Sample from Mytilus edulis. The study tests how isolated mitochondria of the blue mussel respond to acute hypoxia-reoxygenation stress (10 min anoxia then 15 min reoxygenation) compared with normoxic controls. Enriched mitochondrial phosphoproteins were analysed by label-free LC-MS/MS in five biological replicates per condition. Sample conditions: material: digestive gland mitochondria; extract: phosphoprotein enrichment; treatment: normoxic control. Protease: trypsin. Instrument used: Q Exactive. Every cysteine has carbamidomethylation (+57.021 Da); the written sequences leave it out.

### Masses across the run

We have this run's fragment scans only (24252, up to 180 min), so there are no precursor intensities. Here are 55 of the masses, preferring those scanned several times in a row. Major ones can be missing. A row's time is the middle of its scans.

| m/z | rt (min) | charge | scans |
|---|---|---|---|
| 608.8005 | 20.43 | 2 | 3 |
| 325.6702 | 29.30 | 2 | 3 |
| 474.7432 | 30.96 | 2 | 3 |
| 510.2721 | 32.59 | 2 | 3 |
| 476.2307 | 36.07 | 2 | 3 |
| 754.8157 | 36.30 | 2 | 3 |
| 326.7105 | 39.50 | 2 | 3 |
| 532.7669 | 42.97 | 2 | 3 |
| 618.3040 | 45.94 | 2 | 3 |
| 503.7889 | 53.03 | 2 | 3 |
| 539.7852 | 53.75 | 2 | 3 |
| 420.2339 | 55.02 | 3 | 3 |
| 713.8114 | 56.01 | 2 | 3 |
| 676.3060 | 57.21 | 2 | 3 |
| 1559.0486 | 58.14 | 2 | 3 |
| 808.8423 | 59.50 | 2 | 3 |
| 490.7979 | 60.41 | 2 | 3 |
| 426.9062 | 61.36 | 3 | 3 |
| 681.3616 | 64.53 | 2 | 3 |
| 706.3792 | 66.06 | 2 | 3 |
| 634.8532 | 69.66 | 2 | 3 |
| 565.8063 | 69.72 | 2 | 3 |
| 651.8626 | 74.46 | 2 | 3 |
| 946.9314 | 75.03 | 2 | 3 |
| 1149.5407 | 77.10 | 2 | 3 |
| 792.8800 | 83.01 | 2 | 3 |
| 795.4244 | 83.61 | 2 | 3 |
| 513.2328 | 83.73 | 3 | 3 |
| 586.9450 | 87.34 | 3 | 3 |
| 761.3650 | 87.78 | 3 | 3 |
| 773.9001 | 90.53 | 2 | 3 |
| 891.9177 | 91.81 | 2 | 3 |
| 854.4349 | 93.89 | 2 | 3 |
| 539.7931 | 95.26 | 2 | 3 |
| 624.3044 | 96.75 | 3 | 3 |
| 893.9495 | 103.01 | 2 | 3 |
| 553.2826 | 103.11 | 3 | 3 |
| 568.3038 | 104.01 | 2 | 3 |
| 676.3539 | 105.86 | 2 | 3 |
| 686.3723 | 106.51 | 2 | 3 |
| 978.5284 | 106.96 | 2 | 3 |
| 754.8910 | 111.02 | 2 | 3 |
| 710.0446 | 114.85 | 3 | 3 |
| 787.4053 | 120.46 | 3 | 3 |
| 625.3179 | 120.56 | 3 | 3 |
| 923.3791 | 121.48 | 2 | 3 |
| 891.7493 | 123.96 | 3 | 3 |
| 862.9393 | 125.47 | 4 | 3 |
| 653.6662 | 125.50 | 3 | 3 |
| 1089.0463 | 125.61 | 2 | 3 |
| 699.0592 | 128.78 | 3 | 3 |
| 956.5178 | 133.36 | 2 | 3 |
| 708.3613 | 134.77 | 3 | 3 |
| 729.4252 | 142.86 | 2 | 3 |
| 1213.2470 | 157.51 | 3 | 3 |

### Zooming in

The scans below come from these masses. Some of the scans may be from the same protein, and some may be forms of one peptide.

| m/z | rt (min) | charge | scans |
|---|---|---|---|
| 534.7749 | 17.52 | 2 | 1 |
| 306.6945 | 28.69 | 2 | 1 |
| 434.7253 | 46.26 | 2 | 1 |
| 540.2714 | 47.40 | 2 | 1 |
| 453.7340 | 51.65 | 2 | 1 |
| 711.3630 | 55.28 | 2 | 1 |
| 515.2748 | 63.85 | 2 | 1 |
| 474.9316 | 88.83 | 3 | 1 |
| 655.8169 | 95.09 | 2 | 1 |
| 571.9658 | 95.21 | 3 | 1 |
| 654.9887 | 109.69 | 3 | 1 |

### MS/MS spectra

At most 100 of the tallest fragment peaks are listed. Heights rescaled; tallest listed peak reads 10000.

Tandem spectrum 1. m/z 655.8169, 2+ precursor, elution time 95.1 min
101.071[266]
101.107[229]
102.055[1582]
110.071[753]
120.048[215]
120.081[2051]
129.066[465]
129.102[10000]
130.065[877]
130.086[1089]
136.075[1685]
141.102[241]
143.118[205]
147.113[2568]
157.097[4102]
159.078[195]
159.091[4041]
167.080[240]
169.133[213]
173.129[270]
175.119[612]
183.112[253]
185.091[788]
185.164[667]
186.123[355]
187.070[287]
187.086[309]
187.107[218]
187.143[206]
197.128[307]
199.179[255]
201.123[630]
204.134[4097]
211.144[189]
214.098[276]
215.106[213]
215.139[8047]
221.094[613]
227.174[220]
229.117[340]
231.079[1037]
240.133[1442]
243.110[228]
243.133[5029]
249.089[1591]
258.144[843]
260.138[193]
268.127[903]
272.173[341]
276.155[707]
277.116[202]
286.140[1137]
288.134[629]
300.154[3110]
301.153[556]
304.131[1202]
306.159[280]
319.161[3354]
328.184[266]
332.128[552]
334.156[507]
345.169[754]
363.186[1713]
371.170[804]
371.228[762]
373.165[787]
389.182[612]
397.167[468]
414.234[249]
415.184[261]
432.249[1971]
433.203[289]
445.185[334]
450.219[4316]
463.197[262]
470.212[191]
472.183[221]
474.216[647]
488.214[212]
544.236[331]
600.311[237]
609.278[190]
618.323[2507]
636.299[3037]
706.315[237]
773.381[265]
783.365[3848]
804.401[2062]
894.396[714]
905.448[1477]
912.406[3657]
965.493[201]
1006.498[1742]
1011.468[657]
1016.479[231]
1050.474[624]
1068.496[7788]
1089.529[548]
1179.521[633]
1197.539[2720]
Possible peptides: {"IEGVEFWSSEK": "99%"}
From: Reverse transcriptase domain-containing protein (MEDL_39493, A0A8S3SXN3)
Assigned peaks:
129.102	y(1)-H2O
215.139	a(2)
1068.496	y(9)
243.133	b(2)
450.219	y(4)
157.097	internal-GV
159.091	Imm-W
783.365	y(6)
912.406	y(7)
300.154	b(3)
636.299	y(5)
1197.539	y(10)
147.113	y(1)
120.081	Imm-F
363.186	y(3)
102.055	Imm-E
286.140	internal-EGV
130.086	y(1)-NH3
268.127	internal-EGV-H2O
258.144	y(2)-H2O
894.396	y(7)-H2O
276.155	y(2)
1011.468	y(8)
1179.521	y(10)-H2O
201.123	internal-VE-CO
334.156	internal-FW
229.117	internal-VE
445.185	internal-EFW-H2O
187.070	internal-EG
306.159	internal-FW-CO
463.197	internal-EFW
415.184	internal-EGVE
101.107	Imm-K
277.116	internal-EF
159.078	internal-EG-CO

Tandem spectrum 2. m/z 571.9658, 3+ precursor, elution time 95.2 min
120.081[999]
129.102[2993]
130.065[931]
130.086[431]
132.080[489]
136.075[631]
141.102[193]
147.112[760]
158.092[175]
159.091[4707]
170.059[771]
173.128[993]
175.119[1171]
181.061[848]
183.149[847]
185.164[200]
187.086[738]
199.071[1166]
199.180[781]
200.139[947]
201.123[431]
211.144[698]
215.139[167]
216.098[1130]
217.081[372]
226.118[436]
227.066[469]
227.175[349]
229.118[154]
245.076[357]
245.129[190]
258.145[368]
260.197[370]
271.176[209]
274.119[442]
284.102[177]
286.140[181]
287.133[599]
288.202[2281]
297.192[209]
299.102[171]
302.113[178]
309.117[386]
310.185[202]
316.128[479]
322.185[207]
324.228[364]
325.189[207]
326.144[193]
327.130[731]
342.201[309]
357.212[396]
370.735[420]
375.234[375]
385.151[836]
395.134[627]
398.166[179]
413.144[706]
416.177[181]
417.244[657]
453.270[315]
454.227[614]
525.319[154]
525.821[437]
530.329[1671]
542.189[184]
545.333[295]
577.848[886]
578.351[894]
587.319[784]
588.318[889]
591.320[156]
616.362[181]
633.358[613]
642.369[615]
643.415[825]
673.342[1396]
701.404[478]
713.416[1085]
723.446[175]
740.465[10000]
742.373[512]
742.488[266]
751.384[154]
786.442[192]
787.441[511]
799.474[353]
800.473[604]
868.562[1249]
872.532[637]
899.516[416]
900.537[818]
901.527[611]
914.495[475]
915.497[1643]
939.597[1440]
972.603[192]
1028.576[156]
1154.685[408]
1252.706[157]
Possible peptides: {"EDWESQAKPIIELR": "99%"}
From: ELMO1 (MEDL_18396, A0A8S3R6S7)
Assigned peaks:
740.465	y(6)
159.091	Imm-W
288.202	y(2)
530.329	y(4)
939.597	y(8)
868.562	y(7)
175.119	y(1)
216.098	internal-SQ
200.139	internal-AK
578.351	y(10)++ isotope
577.848	y(10)++
183.149	internal-PI-CO
643.415	y(5)
199.180	internal-II-CO
413.144	b(3)-H2O
211.144	internal-PI
417.244	y(3)
642.369	y(11)++
633.358	y(11)-H2O++
287.133	internal-SQA
316.128	internal-WE
227.066	b(2)-H2O
274.119	internal-DW-CO
525.821	y(9)-NH3++
370.735	y(6)++
1154.685	y(10)
217.081	a(2)
324.228	internal-PII
245.076	b(2)
227.175	internal-II
453.270	internal-PIIE
271.176	y(2)-NH3
297.192	internal-AKP
542.189	b(4)-H2O
416.177	internal-ESQA
302.113	internal-DW
158.092	y(1)-NH3

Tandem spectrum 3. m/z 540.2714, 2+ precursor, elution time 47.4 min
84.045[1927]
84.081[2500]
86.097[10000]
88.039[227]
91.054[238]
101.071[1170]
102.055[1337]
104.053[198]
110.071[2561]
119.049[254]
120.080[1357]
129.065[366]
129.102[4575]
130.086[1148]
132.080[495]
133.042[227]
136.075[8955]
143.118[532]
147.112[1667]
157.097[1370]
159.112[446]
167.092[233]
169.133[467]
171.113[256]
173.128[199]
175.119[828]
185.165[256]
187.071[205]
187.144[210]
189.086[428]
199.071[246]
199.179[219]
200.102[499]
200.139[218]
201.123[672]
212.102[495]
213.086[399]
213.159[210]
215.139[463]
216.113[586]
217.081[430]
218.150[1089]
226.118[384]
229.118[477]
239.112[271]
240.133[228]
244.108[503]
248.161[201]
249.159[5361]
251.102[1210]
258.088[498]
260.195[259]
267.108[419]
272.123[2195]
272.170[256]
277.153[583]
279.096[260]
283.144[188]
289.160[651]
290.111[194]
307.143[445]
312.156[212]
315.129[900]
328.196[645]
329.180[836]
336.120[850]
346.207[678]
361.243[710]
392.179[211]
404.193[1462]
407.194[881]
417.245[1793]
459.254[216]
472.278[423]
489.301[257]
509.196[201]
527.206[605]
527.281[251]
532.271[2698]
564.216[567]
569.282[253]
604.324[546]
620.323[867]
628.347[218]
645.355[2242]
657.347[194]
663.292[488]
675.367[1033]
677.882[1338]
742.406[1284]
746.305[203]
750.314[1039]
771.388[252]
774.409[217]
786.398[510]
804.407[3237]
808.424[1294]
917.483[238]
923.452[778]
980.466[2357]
Possible peptides: {"VGDYIDAQAK": "99%"}
From: Large ribosomal subunit protein uL3m (MEDL_61899, A0A8S3V8X9)
Assigned peaks:
86.097	Imm-L/I
136.075	Imm-Y
249.159	internal-YI-CO
129.102	a(2)
532.271	y(5)
84.081	Imm-K-NH3
980.466	y(9)
645.355	y(6)
272.123	b(3)
84.045	Imm-Q-NH3
417.245	y(4)
147.112	y(1)
157.097	b(2)
808.424	y(7)
251.102	internal-DY-CO
101.071	Imm-Q
130.086	y(1)-NH3
218.150	y(2)
315.129	internal-DAQ
336.120	internal-GDY
329.180	y(3)-NH3
923.452	y(8)
346.207	y(3)
201.123	y(2)-NH3
328.196	y(3)-H2O
277.153	internal-YI
200.102	internal-AQ
663.292	b(6)
229.118	internal-ID
279.096	internal-DY
88.039	Imm-D
200.139	y(2)-H2O
392.179	internal-DYI
187.071	internal-DA

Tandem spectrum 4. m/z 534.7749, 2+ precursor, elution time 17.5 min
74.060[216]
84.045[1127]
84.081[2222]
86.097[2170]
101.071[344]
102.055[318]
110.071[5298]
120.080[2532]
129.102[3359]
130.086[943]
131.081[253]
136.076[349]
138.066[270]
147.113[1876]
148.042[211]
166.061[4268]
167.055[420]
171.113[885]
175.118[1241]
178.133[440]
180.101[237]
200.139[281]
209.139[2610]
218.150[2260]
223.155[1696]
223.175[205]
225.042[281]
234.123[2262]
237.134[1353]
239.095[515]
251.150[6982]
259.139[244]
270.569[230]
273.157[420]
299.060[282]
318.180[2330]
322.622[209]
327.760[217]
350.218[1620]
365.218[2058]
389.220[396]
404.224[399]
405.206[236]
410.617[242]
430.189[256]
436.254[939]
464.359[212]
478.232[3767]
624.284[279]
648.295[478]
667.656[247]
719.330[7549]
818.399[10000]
Possible peptides: {"IHVADEQTR": "99%"}
From: NBR1 (MEDL_39668, A0A8S3T7U4)
Assigned peaks:
818.399	y(7)
719.330	y(6)
251.150	b(2)
110.071	Imm-H
478.232	y(8)++
209.139	internal-HV-CO
86.097	Imm-L/I
223.155	a(2)
350.218	b(3)
237.134	internal-HV
175.118	y(1)
84.045	Imm-E-H2O
171.113	internal-VA
648.295	y(5)
404.224	y(3)
101.071	Imm-Q
102.055	Imm-E
259.139	y(2)-NH3
74.060	Imm-T

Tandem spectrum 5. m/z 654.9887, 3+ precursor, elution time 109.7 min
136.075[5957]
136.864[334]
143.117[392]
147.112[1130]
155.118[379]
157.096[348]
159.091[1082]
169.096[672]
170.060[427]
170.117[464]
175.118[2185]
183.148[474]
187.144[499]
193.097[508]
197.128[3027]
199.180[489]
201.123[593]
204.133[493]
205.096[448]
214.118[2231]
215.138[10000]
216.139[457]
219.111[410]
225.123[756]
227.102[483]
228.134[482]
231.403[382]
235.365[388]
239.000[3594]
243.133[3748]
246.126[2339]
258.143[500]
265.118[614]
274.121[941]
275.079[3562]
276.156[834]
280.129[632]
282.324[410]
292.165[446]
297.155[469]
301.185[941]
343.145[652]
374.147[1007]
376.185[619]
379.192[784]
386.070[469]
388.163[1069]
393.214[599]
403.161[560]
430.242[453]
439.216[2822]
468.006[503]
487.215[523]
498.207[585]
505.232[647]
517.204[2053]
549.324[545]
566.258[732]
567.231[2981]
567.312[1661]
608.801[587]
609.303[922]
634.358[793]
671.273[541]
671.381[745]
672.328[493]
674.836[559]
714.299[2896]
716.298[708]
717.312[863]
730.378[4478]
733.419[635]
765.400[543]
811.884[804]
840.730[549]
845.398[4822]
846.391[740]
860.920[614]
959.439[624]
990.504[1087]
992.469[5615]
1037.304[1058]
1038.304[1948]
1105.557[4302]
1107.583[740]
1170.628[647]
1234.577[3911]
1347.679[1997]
Possible peptides: {"EIVNCLELFDYKYEK": "99%"}
From: Reverse transcriptase domain-containing protein (MEDL_39493, A0A8S3SXN3)
Assigned peaks:
215.138	a(2)
136.075	Imm-Y
992.469	y(7)
845.398	y(6)
730.378	y(5)
1105.557	y(8)
1234.577	y(9)
243.133	b(2)
275.079	internal-NC
439.216	y(3)
246.126	internal-CL-CO
214.118	internal-VN
517.204	internal-NCLE
1347.679	y(10)
567.312	y(4)
147.112	y(1)
388.163	internal-NCL
374.147	internal-VNC
274.121	internal-CL
276.156	y(2)
225.123	b(2)-H2O
376.185	internal-LFD
860.920	y(13)++
608.801	y(9)-H2O++
403.161	internal-CLE
258.143	y(2)-H2O
292.165	internal-YK

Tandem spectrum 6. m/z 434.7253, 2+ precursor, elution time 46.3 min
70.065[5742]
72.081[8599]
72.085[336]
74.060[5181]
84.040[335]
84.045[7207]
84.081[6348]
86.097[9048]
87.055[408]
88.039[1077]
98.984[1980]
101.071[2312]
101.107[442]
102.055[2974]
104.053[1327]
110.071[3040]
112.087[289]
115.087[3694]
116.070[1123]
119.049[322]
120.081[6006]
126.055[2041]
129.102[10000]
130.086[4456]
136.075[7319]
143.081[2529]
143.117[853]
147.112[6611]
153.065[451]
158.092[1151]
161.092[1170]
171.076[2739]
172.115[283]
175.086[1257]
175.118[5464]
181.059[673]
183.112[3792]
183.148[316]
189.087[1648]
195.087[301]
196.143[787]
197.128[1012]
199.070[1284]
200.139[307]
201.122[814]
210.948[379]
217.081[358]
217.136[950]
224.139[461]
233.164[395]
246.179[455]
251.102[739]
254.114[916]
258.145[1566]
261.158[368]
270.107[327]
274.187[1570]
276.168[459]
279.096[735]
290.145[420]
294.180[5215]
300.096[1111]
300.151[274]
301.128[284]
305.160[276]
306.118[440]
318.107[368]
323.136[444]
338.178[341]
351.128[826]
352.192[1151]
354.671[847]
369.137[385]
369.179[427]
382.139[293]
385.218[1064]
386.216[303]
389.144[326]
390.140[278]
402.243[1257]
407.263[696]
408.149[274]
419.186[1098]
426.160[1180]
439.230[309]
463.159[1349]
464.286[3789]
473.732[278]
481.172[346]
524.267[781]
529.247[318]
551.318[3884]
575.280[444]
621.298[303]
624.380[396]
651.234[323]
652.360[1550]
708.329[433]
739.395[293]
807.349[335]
Possible peptides: {"ESTSGLFK": "99%"}
From: GNPAT (MEDL_4526, A0A8S3Q2U0)
Assigned peaks:
129.102	y(1)-H2O
86.097	Imm-L/I
84.045	Imm-E-H2O
147.112	y(1)
84.081	Imm-K-NH3
120.081	Imm-F
294.180	y(2)
74.060	Imm-T
130.086	y(1)-NH3
551.318	y(5)
464.286	y(4)
102.055	a(1)
189.087	a(2)
258.145	internal-SGL
652.360	y(6)
199.070	b(2)-H2O
407.263	y(3)
276.168	y(2)-H2O
101.107	Imm-K
217.081	b(2)
739.395	y(7)

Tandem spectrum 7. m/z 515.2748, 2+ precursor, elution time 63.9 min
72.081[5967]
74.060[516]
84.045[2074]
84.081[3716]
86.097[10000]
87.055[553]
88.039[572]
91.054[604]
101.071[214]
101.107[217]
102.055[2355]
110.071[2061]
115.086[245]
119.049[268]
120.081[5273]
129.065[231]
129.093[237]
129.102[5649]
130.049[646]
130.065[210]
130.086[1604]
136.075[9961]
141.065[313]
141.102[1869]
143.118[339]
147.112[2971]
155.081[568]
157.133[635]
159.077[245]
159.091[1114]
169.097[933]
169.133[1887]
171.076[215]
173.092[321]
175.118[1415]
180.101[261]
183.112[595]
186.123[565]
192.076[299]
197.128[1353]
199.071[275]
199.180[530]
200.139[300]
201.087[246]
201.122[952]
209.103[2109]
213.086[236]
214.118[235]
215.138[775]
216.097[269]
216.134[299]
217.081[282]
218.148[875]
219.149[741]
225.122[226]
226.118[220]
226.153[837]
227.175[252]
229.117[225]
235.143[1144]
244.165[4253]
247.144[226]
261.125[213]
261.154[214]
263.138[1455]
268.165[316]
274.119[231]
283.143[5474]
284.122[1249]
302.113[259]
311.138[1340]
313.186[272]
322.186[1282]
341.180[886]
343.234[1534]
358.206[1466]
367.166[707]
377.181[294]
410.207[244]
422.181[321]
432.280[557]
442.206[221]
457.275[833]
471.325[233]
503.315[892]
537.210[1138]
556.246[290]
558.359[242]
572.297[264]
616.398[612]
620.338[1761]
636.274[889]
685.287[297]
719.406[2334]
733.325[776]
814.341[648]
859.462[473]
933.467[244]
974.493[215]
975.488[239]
Possible peptides: {"YFVYVNPK": "99%"}
From: Kinesin-like KIF1-type domain-containing protein (MEDL_16480, A0A8S3R3X3)
Assigned peaks:
136.075	Imm-Y
72.081	Imm-V
129.102	y(1)-H2O
283.143	a(2)
120.081	Imm-F
244.165	y(2)
84.081	Imm-K-NH3
147.112	y(1)
719.406	y(6)
620.338	y(5)
130.086	y(1)-NH3
358.206	y(3)
311.138	b(2)
341.180	y(3)-NH3
226.153	y(2)-H2O
457.275	y(4)
87.055	Imm-N
377.181	internal-YVN
410.207	b(3)
101.107	Imm-K

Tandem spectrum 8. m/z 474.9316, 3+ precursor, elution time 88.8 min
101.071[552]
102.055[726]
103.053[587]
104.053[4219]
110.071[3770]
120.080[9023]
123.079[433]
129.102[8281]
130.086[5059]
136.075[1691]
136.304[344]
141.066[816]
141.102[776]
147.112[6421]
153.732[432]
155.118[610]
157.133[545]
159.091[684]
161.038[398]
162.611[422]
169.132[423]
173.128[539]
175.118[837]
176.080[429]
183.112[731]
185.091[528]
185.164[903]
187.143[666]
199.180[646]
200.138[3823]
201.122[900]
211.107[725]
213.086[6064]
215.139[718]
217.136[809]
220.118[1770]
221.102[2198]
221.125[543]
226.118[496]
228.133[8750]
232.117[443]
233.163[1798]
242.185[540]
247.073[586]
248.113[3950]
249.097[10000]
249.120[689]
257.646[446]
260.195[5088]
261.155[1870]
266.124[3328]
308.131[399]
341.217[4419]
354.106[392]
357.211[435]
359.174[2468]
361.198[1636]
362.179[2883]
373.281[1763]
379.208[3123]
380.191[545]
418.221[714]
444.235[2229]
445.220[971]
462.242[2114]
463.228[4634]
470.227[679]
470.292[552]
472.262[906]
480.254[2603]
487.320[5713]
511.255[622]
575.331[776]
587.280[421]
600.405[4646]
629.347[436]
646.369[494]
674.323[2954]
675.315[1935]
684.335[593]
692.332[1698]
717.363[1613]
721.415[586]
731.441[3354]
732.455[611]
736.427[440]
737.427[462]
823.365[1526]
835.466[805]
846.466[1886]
Possible peptides: {"QHITPDMLNLIK": "99%"}
From: ELMO1 (MEDL_18396, A0A8S3R6S7)
Assigned peaks:
249.097	b(2)-NH3
228.133	internal-LN
129.102	y(1)-H2O
147.112	y(1)
213.086	internal-PD
487.320	y(4)
260.195	y(2)
130.086	y(1)-NH3
600.405	y(5)
463.228	b(4)-NH3
341.217	internal-LNL
104.053	Imm-M
248.113	b(2)-H2O
200.138	internal-LN-CO
110.071	Imm-H
731.441	y(6)
266.124	b(2)
379.208	b(3)
674.323	b(6)-H2O
362.179	b(3)-NH3
480.254	b(4)
359.174	internal-MLN
462.242	b(4)-H2O
675.315	b(6)-NH3
846.466	y(7)
373.281	y(3)
692.332	b(6)
361.198	b(3)-H2O
823.365	b(7)
472.262	y(8)++
215.139	internal-IT
187.143	y(3)++
684.335	internal-PDMLNL
247.073	internal-DM
101.071	a(1)
470.292	y(4)-NH3
242.185	y(2)-H2O
185.091	internal-PD-CO
232.117	b(4)-NH3++

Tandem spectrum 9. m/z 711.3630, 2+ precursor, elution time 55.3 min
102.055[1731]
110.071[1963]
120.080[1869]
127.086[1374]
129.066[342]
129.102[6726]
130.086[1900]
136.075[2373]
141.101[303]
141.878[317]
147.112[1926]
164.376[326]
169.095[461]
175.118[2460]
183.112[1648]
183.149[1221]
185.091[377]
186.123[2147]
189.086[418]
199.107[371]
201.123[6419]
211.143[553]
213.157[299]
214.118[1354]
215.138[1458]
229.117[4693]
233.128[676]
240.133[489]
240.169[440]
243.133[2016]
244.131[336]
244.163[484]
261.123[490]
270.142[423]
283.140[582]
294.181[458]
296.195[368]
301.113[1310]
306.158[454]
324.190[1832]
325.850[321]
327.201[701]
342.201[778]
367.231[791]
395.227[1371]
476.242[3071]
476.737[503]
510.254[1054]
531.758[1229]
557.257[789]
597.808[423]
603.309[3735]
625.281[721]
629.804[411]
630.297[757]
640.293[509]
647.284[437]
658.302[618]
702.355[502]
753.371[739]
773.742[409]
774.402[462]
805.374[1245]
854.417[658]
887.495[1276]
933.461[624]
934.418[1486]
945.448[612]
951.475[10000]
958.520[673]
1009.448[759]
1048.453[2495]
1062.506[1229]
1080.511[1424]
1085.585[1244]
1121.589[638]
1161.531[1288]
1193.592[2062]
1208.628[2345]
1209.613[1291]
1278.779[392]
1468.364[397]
Possible peptides: {"EVLEPTKDDTFK": "99%"}
From: NBR1 (MEDL_39668, A0A8S3T7U4)
Assigned peaks:
951.475	y(8)
129.102	y(1)-H2O
201.123	a(2)
229.117	b(2)
476.242	y(8)++
1193.592	y(10)
243.133	internal-LE
147.112	y(1)
130.086	y(1)-NH3
120.080	Imm-F
324.190	b(3)-H2O
102.055	a(1)
215.138	internal-LE-CO
1080.511	y(9)
395.227	y(3)
531.758	y(9)-H2O++
1062.506	y(9)-H2O
510.254	y(4)
557.257	internal-PTKDD
342.201	b(3)
753.371	y(6)
625.281	y(5)
327.201	internal-PTK
854.417	y(7)
933.461	y(8)-H2O
658.302	internal-PTKDDT
702.355	prec-H2O++
294.181	y(2)
199.107	internal-PT
244.131	internal-KD
213.157	internal-VL

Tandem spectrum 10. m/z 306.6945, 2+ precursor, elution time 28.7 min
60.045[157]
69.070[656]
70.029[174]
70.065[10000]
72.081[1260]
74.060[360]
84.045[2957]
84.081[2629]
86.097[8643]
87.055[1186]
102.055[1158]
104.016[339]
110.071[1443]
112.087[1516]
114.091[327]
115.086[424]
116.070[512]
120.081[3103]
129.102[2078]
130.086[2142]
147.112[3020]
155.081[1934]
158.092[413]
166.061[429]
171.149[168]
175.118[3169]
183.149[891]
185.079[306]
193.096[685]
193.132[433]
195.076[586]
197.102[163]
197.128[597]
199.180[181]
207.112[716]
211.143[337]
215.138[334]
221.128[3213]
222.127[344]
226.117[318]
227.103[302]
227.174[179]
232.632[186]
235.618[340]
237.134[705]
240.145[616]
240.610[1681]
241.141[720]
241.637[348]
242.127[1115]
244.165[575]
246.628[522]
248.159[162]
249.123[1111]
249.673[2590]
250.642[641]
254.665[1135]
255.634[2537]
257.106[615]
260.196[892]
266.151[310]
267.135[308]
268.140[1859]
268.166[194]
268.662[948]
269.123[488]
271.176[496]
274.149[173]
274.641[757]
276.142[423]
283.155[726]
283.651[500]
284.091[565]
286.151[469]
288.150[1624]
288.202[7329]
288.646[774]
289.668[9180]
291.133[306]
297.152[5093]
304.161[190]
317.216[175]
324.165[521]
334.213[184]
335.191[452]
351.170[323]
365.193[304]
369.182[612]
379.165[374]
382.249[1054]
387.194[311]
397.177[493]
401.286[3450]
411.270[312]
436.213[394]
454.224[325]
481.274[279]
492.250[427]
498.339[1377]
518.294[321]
Possible peptides: unassigned

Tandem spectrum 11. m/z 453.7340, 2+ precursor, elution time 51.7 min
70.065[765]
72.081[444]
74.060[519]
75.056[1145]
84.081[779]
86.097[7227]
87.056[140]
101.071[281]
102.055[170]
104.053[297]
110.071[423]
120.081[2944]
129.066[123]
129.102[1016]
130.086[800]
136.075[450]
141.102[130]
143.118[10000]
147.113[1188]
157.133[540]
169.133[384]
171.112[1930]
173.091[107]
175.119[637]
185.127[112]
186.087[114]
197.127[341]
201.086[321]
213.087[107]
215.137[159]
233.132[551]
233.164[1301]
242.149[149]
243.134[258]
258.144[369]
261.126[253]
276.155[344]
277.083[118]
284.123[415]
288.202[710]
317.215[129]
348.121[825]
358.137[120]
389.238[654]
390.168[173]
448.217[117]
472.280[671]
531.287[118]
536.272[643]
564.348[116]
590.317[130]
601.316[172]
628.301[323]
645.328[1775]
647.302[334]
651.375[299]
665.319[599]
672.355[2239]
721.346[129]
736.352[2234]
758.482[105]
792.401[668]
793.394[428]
Possible peptides: {"GIAEM[Oxidation]LEK": "99%"}
From: Myb/SANT-like DNA-binding domain-containing protein (MEDL_10531, A0A8S3QGY5)
Assigned peaks:
143.118	a(2)
86.097	Imm-L/I
672.355	y(6)-CH4SO
736.352	y(6)
171.112	b(2)
147.113	y(1)
129.102	y(1)-H2O
348.121	internal-AEM[Oxidation]
130.086	y(1)-NH3
84.081	Imm-K-NH3
389.238	y(3)
536.272	y(4)
665.319	y(5)
233.132	internal-M[Oxidation]L-CO
157.133	internal-IA-CO
258.144	y(2)-H2O
276.155	y(2)
647.302	y(5)-H2O
201.086	internal-AE
104.053	Imm-M
243.134	internal-LE
261.126	internal-M[Oxidation]L
390.168	internal-EM[Oxidation]L
601.316	y(5)-CH4SO
102.055	Imm-E
215.137	internal-LE-CO
242.149	b(3)
277.083	internal-EM[Oxidation]
185.127	internal-IA
173.091	internal-AE-CO

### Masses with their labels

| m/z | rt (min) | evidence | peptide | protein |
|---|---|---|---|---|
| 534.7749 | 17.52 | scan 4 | IHVADEQTR | NBR1 (A0A8S3T7U4) |
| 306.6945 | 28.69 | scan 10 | unknown | - |
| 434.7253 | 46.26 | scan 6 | ESTSGLFK | GNPAT (A0A8S3Q2U0) |
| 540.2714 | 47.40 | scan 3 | VGDYIDAQAK | Large ribosomal subunit protein uL3m (A0A8S3V8X9) |
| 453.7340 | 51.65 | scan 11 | GIAEM[Oxidation]LEK | Myb/SANT-like DNA-binding domain-containing protein (A0A8S3QGY5) |
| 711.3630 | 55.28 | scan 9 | EVLEPTKDDTFK | NBR1 (A0A8S3T7U4) |
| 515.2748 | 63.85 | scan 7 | YFVYVNPK | Kinesin-like KIF1-type domain-containing protein (A0A8S3R3X3) |
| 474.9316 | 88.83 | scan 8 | QHITPDMLNLIK | ELMO1 (A0A8S3R6S7) |
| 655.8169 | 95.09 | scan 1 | IEGVEFWSSEK | Reverse transcriptase domain-containing protein (A0A8S3SXN3) |
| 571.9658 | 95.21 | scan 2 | EDWESQAKPIIELR | ELMO1 (A0A8S3R6S7) |
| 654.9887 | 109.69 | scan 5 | EIVNCLELFDYKYEK | Reverse transcriptase domain-containing protein (A0A8S3SXN3) |

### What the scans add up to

- Scans 1 and 5: 2 peptides of Reverse transcriptase domain-containing protein (MEDL_39493, A0A8S3SXN3). These scans cover residues 207-232 of its 508 residues.
- Scans 2 and 8: 2 peptides of ELMO1 (MEDL_18396, A0A8S3R6S7). These scans cover residues 504-529 of its 705 residues.
- Scans 4 and 9: 2 peptides of NBR1 (MEDL_39668, A0A8S3T7U4). These scans cover residues 345-356 and 677-685 of its 975 residues.